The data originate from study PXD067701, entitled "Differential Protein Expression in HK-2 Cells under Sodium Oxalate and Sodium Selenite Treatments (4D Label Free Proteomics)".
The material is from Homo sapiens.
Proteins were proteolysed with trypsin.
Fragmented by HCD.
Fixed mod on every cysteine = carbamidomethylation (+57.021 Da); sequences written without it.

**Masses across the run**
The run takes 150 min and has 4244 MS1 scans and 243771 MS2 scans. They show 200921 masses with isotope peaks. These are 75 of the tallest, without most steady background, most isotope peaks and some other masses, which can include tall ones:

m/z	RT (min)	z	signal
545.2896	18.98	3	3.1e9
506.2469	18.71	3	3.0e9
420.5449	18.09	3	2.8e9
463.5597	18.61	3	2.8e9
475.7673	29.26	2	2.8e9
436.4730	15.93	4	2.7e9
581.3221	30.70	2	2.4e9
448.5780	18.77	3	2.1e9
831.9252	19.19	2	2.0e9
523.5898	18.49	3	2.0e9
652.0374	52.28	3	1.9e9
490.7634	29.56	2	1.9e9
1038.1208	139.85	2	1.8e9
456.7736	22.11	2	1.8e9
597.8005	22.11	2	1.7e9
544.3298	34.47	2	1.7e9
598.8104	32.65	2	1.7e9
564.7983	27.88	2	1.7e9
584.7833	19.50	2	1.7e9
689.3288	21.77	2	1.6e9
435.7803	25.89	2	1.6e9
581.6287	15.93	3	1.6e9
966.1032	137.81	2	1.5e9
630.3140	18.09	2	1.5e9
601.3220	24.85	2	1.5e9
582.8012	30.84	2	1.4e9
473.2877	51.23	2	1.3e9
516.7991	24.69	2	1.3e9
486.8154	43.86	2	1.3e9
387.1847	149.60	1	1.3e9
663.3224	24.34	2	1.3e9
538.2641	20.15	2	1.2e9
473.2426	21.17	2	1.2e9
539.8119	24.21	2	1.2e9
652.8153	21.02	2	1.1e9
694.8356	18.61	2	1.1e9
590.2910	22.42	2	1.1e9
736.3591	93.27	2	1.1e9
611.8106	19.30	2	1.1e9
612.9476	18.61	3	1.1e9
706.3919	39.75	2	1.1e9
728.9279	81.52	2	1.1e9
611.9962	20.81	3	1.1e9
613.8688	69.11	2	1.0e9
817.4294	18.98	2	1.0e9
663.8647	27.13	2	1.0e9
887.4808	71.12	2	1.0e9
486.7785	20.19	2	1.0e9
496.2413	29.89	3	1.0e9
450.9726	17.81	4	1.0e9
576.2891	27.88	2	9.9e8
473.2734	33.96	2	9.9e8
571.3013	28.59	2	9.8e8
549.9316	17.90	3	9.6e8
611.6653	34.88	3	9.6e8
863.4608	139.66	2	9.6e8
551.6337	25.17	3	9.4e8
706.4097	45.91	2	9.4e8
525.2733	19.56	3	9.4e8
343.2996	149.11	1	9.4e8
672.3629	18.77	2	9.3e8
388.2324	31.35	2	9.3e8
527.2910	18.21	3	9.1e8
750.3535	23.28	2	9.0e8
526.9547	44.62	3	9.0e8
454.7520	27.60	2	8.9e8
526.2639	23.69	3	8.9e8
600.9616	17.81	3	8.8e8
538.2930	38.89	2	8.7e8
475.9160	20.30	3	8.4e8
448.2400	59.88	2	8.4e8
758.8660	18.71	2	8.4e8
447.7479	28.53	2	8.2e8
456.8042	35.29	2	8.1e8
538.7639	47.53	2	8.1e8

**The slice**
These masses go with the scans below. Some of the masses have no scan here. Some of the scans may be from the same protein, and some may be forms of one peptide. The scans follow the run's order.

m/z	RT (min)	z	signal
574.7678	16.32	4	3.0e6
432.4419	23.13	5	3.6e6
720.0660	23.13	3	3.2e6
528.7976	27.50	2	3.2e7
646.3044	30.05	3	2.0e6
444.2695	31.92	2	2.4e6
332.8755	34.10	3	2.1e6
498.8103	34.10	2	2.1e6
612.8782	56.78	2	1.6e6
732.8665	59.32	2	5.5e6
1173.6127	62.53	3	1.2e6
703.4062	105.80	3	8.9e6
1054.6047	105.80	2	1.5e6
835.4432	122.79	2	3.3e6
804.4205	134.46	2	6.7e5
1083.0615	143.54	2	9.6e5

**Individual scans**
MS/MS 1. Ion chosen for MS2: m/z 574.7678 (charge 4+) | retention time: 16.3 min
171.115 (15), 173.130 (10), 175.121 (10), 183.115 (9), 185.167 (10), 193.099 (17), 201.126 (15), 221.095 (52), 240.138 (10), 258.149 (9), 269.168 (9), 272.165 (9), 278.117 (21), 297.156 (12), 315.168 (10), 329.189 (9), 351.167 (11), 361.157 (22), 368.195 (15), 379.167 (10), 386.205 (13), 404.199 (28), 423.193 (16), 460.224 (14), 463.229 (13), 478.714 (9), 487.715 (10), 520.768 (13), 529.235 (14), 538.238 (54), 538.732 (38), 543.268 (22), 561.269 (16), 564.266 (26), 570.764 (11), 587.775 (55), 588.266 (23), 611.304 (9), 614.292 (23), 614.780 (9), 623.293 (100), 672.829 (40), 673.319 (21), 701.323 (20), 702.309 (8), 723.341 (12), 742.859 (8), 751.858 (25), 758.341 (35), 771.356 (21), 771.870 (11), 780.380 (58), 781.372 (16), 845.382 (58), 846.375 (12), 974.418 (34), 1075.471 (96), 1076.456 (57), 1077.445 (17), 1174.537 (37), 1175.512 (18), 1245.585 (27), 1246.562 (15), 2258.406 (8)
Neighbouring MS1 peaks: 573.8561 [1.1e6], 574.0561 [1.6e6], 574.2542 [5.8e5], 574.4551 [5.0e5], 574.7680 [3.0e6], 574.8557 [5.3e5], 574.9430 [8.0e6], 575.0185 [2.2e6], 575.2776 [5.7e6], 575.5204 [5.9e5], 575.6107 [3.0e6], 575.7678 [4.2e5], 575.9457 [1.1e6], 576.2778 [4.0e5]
Fragment matches: y3 +PCK (404.199), y8 (1076.456), y8^2 (538.732), y9 +V (1175.512), y9^2 (588.266), b2 +KE (258.149), b10^2 (561.269), b18^2 (1075.471), b2-18 (240.138)
Candidate: KEEVGTPHQDVPCDYHPCK
Assignment confidence: 90%

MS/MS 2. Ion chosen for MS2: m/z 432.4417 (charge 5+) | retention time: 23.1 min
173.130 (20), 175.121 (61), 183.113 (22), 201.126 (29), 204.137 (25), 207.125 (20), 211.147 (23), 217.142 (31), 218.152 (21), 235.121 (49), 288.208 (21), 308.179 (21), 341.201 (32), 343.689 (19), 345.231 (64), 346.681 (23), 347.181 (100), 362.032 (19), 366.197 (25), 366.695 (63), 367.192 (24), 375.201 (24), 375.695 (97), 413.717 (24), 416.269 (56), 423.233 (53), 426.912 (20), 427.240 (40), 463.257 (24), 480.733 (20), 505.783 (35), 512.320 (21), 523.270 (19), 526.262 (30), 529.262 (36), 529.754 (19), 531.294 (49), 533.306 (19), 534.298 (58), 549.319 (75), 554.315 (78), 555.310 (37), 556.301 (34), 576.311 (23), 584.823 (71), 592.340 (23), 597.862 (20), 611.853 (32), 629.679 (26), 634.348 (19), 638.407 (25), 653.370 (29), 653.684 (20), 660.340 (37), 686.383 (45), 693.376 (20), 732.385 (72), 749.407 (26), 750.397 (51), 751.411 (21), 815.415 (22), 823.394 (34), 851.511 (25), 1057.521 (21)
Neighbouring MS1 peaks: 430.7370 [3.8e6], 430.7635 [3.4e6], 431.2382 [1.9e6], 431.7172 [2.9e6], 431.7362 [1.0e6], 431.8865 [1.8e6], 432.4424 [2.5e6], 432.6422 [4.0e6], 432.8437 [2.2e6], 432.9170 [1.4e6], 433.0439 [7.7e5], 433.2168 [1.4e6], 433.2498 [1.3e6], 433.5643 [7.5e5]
Fragment matches: y1 +R (175.121), y2 +L (288.208), y3 +G (345.231), y4 +A (416.269), y5 +D (531.294), y6 +E (660.340), y7 +Y (823.394), y8^2 +H (480.733), y9 +P (1057.521), y9^2 (529.262), y16^3 (629.679), y17^3 +A (653.370), b2 +LS (201.126), b6 (638.407), b2-18 (183.113), a2 (173.130)
Candidate: LSALRPIVNHPHYEDAGLR
Assignment confidence: 99%

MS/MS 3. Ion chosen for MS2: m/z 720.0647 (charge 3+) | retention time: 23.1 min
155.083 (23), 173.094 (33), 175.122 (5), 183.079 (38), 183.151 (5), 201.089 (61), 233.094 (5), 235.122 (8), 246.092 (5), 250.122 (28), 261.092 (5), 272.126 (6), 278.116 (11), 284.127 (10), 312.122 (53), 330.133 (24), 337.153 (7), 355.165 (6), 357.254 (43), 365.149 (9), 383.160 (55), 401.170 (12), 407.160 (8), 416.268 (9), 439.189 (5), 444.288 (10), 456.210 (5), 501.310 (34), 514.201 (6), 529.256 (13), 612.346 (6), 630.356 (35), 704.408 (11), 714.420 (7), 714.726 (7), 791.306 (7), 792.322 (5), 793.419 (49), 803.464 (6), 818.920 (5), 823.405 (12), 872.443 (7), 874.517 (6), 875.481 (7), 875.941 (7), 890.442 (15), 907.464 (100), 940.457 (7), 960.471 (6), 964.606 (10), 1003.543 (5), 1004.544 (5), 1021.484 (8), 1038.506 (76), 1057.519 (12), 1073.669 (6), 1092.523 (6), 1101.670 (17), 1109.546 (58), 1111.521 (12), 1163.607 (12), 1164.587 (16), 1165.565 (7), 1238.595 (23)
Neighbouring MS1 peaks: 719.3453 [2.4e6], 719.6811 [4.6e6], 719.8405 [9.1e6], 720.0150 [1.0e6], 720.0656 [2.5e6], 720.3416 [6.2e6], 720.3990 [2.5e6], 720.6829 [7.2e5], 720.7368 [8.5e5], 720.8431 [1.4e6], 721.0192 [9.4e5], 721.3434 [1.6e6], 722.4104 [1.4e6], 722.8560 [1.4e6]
Same neutral mass as scan 2, at another charge and at about the same time. Shared peaks include scan 2's y1, y4, y7, y9 and y9^2.
Fragment matches: y1 +R (175.122), y4 +AGL (416.268), y7 +YED (823.405), y8 +H (960.471), y9 +P (1057.519), y9^2 (529.256), b9 (964.606), b10 +H (1101.670), a10 (1073.669)
Candidate: LSALRPIVNHPHYEDAGLR
Assignment confidence: 90%

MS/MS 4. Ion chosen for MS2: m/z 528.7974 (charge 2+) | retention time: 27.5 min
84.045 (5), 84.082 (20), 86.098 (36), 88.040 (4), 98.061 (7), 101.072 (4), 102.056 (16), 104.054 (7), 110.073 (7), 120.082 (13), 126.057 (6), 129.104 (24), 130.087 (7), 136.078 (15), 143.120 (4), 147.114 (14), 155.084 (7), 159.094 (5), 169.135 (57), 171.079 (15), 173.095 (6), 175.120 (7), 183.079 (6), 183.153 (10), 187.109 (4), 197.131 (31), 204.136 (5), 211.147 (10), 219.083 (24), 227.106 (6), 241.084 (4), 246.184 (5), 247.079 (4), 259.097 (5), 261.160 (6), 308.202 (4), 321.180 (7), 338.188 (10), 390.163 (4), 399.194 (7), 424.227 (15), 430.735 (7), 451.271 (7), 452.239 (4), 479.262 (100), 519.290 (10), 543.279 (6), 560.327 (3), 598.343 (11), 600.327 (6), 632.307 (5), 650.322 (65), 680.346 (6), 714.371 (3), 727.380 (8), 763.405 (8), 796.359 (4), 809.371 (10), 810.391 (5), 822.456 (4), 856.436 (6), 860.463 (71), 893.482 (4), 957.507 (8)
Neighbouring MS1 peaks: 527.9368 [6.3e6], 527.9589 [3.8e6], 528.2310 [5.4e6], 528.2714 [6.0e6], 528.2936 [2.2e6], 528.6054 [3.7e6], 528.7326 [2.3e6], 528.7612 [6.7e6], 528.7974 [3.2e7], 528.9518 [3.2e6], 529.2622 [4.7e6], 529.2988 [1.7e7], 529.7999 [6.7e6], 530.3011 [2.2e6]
Fragment matches: y1 +K (147.114), y2 +G (204.136), y3 +G (261.160), y4 +Y (424.227), y6 +PE (650.322), y7 +L (763.405), y8 +P (860.463), y8^2 (430.735), y9 +P (957.507), y9^2 (479.262), b2 +VP (197.131), y1-18 (129.104), y1-17 (130.087), y2-17 (187.109), y6-18 (632.307), a2 (169.135), int. PL-28 (183.153), int. PL (211.147), int. PE (227.106), int. PPL (308.202), imm. E-18 (84.045), imm. K-17 (84.082), imm. L/I (86.098), imm. E (102.056), imm. Y (136.078)
Candidate: VPPLPEYGGK
Assignment confidence: 99%

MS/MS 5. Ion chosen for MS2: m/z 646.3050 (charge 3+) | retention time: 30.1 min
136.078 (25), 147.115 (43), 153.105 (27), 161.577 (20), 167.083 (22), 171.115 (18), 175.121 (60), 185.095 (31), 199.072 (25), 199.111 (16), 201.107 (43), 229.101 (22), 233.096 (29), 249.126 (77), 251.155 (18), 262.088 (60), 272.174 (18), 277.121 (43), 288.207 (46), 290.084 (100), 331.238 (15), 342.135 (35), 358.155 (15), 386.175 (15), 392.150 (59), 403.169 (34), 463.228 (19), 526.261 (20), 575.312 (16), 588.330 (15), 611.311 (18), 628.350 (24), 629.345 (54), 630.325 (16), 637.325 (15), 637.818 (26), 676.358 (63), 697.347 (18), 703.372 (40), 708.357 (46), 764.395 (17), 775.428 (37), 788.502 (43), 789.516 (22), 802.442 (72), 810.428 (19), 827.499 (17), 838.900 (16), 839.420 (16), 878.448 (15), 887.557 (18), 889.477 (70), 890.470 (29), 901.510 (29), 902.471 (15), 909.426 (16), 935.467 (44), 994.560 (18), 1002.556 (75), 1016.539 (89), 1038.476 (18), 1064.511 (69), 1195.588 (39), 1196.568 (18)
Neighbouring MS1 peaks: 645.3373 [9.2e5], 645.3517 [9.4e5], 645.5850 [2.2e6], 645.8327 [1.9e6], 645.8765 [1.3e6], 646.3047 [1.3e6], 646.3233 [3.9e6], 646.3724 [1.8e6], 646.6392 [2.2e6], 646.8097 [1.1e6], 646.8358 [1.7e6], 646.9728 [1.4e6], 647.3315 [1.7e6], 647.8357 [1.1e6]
Fragment matches: y1 +R (175.121), y2 +P (272.174), y6 (708.357), y8 +SN (909.426), y9 +E (1038.476), y15^2 (838.900), a2 (233.096)
Candidate: EMPEDLALESNPSDHPR
Assignment confidence: 90%

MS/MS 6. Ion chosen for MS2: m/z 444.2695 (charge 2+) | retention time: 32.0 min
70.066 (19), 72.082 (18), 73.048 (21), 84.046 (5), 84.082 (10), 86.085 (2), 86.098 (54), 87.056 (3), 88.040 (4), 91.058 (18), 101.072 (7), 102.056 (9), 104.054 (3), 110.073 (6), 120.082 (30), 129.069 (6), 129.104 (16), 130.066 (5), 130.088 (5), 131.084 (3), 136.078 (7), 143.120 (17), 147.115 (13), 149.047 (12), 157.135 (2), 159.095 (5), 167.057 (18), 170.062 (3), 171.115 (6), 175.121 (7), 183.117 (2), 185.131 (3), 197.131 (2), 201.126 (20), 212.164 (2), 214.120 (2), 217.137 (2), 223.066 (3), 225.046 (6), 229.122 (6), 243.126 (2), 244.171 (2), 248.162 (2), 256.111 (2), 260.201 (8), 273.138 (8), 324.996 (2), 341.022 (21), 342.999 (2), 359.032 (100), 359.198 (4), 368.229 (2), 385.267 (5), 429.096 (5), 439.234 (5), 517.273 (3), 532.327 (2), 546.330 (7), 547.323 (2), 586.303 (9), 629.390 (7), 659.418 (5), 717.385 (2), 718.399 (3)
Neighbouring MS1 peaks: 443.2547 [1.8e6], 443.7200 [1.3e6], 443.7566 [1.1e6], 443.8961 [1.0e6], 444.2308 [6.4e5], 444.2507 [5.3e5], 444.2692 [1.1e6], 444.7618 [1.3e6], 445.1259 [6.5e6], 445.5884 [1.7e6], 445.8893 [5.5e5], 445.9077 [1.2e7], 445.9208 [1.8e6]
Fragment matches: y1 +K (147.115), y2 +T (248.162), y5 +GIQ (546.330), y6 +I (659.418), b2 +DL (229.122), y1-18 (129.104), y1-17 (130.088), y3-17 (359.198), a1 (88.040), a2 (201.126), imm. Q-17 (84.046), imm. K-17 (84.082), imm. L/I (86.098), imm. Q (101.072)
Candidate: DLIGIQTK
Assignment confidence: 60%

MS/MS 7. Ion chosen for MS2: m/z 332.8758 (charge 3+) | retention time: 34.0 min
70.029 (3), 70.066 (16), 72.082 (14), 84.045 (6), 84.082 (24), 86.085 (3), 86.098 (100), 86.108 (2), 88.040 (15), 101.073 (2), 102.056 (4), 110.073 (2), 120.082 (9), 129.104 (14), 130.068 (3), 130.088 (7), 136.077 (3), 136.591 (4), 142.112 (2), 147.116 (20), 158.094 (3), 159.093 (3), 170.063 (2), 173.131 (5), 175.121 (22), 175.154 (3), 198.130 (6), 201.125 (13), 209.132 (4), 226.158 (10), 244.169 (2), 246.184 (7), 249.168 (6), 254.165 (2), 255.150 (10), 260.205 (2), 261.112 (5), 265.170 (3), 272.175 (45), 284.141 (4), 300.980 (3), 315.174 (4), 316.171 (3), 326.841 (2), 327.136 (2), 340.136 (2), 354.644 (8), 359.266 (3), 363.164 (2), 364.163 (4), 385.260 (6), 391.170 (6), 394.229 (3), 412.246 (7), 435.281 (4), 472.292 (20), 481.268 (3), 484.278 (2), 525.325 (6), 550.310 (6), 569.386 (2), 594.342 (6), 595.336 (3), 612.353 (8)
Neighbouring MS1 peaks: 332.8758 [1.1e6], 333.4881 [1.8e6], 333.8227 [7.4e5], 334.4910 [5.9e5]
Fragment matches: y1 +R (175.121), y2 +P (272.175), y2^2 (136.591), y3 +L (385.260), y4 +S (472.292), b2 +KP (226.158), b4 +WI (525.325), b5 +S (612.353), y1-17 (158.094), y2-18 (254.165), y2-17 (255.150), b2-17 (209.132), b3-18 (394.229), b5-18 (594.342), b5-17 (595.336), int. IS-28 (173.131), int. IS (201.125), int. PW (284.141), imm. P (70.066), imm. K-17 (84.082), imm. L/I (86.098), imm. W (159.093)
Candidate: KPWISLPR
Assignment confidence: 99%

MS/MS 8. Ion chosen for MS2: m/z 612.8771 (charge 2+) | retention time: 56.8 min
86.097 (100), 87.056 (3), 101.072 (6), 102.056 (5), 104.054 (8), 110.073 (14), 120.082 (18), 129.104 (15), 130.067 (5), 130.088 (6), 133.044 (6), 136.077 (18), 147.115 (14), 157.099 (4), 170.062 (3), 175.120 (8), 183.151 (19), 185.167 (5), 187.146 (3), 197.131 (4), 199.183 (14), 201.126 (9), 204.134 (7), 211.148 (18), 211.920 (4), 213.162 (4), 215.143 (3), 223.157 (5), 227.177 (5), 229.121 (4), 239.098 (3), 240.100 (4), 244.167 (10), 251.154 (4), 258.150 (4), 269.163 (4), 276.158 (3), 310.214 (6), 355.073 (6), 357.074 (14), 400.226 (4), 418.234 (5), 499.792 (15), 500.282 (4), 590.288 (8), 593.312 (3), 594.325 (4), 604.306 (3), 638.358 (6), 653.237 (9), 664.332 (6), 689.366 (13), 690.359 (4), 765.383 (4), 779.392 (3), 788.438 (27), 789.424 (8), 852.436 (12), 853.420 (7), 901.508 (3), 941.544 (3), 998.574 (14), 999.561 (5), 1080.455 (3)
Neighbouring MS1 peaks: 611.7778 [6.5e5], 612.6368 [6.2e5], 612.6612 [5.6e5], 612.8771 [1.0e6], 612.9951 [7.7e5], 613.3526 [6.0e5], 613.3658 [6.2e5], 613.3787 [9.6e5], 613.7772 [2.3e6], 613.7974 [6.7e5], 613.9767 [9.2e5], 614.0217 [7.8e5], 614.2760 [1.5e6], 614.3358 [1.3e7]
Fragment matches: y1 +R (175.120), y5 (590.288), y6 +V (689.366), y7 +V (788.438), y8 +I (901.508), y9 +P (998.574), y9^2 (499.792), b2 +LI (227.177), a2 (199.183), int. PIV (310.214), imm. L/I (86.097), imm. Q (101.072), imm. E (102.056)
Candidate: LIPIVVEQTGR
Assignment confidence: 99%

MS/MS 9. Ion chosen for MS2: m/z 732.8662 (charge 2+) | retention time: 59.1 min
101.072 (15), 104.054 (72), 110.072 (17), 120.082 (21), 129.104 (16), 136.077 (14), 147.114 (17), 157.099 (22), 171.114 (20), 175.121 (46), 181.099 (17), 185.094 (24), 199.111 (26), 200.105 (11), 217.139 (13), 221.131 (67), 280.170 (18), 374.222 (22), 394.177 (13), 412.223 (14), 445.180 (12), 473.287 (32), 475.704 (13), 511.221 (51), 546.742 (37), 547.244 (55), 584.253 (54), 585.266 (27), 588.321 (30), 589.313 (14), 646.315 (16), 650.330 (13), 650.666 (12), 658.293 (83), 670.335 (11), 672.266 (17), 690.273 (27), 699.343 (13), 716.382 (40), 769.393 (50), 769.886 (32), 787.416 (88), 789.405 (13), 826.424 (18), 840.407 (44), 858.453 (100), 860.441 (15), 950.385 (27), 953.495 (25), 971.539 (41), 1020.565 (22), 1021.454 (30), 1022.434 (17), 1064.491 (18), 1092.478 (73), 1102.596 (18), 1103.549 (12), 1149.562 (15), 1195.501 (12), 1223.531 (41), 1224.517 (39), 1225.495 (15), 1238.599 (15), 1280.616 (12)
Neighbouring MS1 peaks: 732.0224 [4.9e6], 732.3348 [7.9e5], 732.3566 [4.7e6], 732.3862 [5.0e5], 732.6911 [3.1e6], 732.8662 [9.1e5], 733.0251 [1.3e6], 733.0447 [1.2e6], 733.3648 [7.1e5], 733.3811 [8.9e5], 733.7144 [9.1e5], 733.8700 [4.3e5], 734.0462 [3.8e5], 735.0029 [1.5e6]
Fragment matches: y1 +K (147.114), y9 (1020.565), y10 +E (1149.562), y11 +M (1280.616), b2 +SP (185.094), b4 +ME (445.180), y1-18 (129.104), a2 (157.099), imm. Q (101.072), imm. M (104.054), imm. F (120.082)
Candidate: SPMEAQEFGILDK
Assignment confidence: 35%

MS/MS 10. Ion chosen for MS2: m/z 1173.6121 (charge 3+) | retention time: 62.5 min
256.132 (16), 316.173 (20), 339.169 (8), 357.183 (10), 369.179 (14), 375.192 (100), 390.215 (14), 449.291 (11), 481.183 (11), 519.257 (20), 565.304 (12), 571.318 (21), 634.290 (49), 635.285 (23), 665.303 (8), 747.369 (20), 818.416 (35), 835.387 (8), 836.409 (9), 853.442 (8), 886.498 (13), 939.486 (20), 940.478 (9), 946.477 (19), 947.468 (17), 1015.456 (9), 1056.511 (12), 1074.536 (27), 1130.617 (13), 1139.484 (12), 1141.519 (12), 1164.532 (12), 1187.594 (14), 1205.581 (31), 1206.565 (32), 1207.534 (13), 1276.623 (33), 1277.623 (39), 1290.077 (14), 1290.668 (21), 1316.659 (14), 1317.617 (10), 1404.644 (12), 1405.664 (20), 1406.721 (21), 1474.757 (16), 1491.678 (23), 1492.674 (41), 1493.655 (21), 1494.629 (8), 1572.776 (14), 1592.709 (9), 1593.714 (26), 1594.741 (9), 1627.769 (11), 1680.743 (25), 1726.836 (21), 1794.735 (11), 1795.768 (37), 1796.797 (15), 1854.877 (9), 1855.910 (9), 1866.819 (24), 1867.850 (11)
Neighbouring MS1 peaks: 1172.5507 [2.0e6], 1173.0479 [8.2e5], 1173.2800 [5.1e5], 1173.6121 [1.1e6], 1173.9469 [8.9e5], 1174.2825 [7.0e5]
Fragment matches: y4 (375.192), y6 +PV (571.318), y10 (939.486), y15 (1406.721), y26^2 (1316.659), b4 (449.291), b8 (886.498), b11 +GED (1187.594), b15 (1627.769), b16 +V (1726.836), y4-18 (357.183), y31-18^2 (1594.741)
Candidate: VLVHPPQDGEDEPTLVQKEPVEAAPAAEPVPAST with an M+1 precursor
Assignment confidence: 35%
Other candidates: VLVHPPQDGEDEPTLVQ(+0.98)KEPVEAAPAAEPVPAST 10%; VLVHPPQ(+0.98)DGEDEPTLVQKEPVEAAPAAEPVPAST 10%

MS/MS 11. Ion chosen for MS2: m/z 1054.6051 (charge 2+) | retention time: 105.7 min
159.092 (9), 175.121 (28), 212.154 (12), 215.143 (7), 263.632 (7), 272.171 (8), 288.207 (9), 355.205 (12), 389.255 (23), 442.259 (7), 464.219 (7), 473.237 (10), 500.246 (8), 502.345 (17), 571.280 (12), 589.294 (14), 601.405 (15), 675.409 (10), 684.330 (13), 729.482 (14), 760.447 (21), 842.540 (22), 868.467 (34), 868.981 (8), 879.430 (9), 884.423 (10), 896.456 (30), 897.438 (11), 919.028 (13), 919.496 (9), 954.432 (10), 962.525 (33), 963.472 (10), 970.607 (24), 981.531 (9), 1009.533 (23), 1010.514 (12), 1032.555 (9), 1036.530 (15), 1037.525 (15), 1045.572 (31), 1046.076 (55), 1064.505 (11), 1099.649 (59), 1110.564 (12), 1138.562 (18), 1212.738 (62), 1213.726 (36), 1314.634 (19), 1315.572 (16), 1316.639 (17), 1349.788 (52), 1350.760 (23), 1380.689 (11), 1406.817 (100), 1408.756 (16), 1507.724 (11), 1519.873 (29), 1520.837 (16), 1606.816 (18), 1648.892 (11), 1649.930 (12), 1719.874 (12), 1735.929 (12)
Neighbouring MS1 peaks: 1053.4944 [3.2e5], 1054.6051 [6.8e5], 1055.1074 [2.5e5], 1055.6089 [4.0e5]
Fragment matches: y1 +R (175.121), y2 +L (288.207), y3 +T (389.255), y5 +VL (601.405), y7 +LQ (842.540), y8 +Q (970.607), y9 +E (1099.649), y10 +L (1212.738), y11 +H (1349.788), y11^2 (675.409), y12 +G (1406.817), y13 +L (1519.873), y13^2 (760.447), y16^2 +TSE (919.028), y17^2 +S (962.525), b6 (589.294), b9 +LGH (896.456), b10 +L (1009.533), b11 +E (1138.562), b15 (1606.816), b6-18 (571.280), parent-18^2 (1045.572), parent-17^2 (1046.076)
Candidate: ALSTSELGHLEQLQVLTLR
Assignment confidence: 99%

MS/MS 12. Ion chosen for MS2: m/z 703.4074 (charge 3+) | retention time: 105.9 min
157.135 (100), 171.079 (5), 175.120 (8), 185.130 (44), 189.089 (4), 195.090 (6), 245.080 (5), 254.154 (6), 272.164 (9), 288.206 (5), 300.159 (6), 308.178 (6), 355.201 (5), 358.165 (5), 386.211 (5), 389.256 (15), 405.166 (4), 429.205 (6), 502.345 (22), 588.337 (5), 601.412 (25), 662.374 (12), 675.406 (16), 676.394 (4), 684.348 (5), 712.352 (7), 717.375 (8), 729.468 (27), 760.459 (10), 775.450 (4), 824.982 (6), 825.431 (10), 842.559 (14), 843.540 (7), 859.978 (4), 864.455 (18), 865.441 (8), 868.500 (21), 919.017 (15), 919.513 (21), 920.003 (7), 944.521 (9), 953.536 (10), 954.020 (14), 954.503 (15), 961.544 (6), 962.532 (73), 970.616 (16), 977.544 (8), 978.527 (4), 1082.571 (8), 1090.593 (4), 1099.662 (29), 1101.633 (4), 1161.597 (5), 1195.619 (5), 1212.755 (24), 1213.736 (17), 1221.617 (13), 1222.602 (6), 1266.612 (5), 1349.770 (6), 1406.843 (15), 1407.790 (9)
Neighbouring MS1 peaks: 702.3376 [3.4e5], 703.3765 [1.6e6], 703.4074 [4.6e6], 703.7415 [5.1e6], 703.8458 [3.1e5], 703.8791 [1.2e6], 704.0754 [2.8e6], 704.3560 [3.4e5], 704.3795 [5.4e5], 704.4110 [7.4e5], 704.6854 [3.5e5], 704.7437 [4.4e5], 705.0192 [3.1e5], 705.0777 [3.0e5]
Same neutral mass as scan 11, in a different charge state and at about the same time. Shared peaks include that scan's y8, y9, y10, y11^2, y12, y13^2, y16^2 and y17^2.
Fragment matches: y1 +R (175.120), y2 +L (288.206), y3 +T (389.256), y4 +L (502.345), y5 +V (601.412), y6 +Q (729.468), y7 +L (842.559), y8 +Q (970.616), y9 +E (1099.662), y10 +L (1212.755), y11^2 +H (675.406), y12 +G (1406.843), y13^2 +L (760.459), y14^2 +E (824.982), y15^2 +S (868.500), y16^2 +T (919.017), y17^2 +S (962.532), b2 +AL (185.130), b3 +S (272.164), y15-17^2 (859.978), y17-18^2 (953.536), y17-17^2 (954.020), b3-18 (254.154), b4-18 (355.201), a2 (157.135), int. ST-18 (171.079), int. ST (189.089), int. GH (195.090), int. ELG (300.159), int. LGH (308.178), int. STSE (405.166), y16^2+i (919.513)
Candidate: ALSTSELGHLEQLQVLTLR
Assignment confidence: 99%

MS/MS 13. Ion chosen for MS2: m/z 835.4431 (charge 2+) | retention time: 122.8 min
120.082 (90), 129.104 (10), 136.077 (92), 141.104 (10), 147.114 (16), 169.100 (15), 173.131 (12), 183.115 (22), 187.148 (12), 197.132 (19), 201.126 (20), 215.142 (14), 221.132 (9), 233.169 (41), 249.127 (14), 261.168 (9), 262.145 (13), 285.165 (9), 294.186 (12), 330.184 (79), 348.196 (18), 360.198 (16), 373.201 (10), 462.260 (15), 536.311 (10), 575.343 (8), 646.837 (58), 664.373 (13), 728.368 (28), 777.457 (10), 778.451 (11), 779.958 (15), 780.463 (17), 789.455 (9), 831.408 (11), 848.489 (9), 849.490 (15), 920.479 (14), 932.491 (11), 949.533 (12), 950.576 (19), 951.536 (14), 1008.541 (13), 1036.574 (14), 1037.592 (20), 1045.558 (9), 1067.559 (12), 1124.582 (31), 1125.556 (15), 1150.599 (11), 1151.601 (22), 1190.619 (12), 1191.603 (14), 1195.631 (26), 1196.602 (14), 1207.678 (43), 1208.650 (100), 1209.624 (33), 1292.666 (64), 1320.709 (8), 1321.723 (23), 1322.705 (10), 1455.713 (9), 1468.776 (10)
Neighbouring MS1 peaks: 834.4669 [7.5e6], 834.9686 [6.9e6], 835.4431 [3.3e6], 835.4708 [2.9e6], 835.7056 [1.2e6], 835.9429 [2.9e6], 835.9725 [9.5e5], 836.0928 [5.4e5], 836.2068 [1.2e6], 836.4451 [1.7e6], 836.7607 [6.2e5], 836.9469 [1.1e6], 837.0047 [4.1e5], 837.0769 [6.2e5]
Fragment matches: y1 +K (147.114), y2 +D (262.145), y4 +SI (462.260), y5 +I (575.343), y7 +DV (789.455), y8 +M (920.479), y9 +F (1067.559), y10 +G (1124.582), y11 +A (1195.631), y12 +P (1292.666), y12^2 (646.837), y13 +Y (1455.713), y13^2 (728.368), b2 +IT (215.142), y1-18 (129.104), b2-18 (197.132), b3-18 (360.198), b11-18 (1190.619), a2 (187.148), imm. F (120.082), imm. Y (136.077)
Candidate: ITYPAGFMDVISIDK
Assignment confidence: 99%

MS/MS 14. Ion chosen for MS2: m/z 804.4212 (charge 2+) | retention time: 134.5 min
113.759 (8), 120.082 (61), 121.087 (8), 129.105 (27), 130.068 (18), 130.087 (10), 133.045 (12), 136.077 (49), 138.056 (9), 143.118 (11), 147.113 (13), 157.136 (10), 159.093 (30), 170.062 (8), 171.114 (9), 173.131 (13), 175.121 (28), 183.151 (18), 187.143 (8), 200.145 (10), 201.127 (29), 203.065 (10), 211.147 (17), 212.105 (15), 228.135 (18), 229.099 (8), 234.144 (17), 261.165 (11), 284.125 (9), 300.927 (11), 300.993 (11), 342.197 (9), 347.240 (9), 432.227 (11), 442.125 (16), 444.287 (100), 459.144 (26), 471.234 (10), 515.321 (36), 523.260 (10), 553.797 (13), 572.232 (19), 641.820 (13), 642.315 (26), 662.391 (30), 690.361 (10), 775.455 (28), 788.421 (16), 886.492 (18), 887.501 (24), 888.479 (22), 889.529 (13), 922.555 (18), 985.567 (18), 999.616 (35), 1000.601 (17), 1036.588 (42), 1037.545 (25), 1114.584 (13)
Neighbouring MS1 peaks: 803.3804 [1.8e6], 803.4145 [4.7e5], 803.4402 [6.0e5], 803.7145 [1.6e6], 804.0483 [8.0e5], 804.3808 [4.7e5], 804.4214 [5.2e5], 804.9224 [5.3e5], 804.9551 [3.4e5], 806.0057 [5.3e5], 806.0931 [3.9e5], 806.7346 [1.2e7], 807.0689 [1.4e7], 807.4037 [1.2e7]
Fragment matches: y1 +K (147.113), y2 +S (234.144), y4 +PL (444.287), y5 +A (515.321), y6 +F (662.391), y8 +FL (922.555), y9 +N (1036.588), b4 (459.144), b5 +L (572.232), y1-17 (130.087), b4-17 (442.125), a2 (203.065), imm. F (120.082), imm. F+i (121.087)
Candidate: DDNNLNFLFAPLSK
Assignment confidence: 99%

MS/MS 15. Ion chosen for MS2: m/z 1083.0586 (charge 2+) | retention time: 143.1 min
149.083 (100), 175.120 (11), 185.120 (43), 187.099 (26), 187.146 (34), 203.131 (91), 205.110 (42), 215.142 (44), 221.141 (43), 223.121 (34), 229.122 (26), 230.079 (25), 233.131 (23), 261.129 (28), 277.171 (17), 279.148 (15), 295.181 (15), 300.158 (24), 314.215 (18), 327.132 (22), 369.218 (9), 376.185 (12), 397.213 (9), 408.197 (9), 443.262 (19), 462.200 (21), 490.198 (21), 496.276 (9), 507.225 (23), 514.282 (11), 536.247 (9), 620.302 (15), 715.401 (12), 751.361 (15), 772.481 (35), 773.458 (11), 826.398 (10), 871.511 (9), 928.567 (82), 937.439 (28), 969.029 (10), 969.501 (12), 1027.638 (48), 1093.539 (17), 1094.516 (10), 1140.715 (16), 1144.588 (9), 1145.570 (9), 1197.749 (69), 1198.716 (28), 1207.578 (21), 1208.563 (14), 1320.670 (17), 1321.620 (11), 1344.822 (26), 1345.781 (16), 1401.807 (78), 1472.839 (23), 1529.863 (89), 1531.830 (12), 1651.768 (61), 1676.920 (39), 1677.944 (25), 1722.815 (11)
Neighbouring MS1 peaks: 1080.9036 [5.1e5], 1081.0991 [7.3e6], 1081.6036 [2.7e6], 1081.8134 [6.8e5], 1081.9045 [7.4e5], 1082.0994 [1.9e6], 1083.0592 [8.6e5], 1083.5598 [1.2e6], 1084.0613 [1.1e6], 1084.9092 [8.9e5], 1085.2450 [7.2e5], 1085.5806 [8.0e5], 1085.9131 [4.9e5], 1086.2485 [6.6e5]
Fragment matches: y3 +NDK (376.185), y4 +M (507.225), y5 +I (620.302), y6 +M (751.361), y7 +W (937.439), y9 +GV (1093.539), y10 +N (1207.578), y11 +L (1320.670), y14 +PSF (1651.768), y14^2 (826.398), y15 +A (1722.815), b2 +TI (215.142), b3 +V (314.215), b5 +EA (514.282), y4-17 (490.198), b5-18 (496.276), a2 (187.146)
Candidate: TIVEAPSFLNGVWMIMNDK
Assignment confidence: 99%

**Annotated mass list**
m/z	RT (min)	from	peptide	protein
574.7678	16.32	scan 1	KEEVGTPHQDVPCDYHPCK	LRRN4
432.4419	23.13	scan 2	LSALRPIVNHPHYEDAGLR	DPY19L1
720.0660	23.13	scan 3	LSALRPIVNHPHYEDAGLR	DPY19L1
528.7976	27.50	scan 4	VPPLPEYGGK	ATP5PB
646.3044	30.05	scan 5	EMPEDLALESNPSDHPR	CCNYL1
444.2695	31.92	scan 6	DLIGIQTK (uncertain)	DPY19L1, if the peptide is right
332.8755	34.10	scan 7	KPWISLPR	RPS4X (or a close relative)
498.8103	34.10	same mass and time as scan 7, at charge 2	KPWISLPR	RPS4X (or a close relative)
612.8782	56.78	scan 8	LIPIVVEQTGR	CLPP
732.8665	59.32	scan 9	SPMEAQEFGILDK (only a guess)	CLPP, if the peptide is right
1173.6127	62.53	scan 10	VLVHPPQDGEDEPTLVQKEPVEAAPAAEPVPAST with an M+1 precursor (only a guess)	CLPP, if the peptide is right
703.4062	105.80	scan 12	ALSTSELGHLEQLQVLTLR	LRRN4
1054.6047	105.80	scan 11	ALSTSELGHLEQLQVLTLR	LRRN4
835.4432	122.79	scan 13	ITYPAGFMDVISIDK	RPS4X
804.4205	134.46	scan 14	DDNNLNFLFAPLSK	CCNYL1
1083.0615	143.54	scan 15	TIVEAPSFLNGVWMIMNDK	DPY19L1

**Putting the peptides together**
- Scans 1, 11 and 12: 2 peptides of Leucine-rich repeat neuronal protein 4 (LRRN4, Q8WUT4). These scans cover residues 89-107 and 535-553 of its 740 residues.
- Scans 2, 3 and 15: 2 peptides of Protein C-mannosyl-transferase DPY19L1 (DPY19L1, Q2PZI1). These scans cover residues 73-91 and 564-582 of its 675 residues. Scan 6 may belong here too.
- Scans 5 and 14: 2 peptides of Cyclin-Y-like protein 1 (CCNYL1, Q8N7R7). These scans cover residues 70-86 and 303-316 of its 359 residues.
- Scans 7 and 13: 2 peptides of Small ribosomal subunit protein eS4, X isoform (RPS4X, P62701). These scans cover residues 80-94 and 233-240 of its 263 residues. 1 of the peptides could also come from a close relative.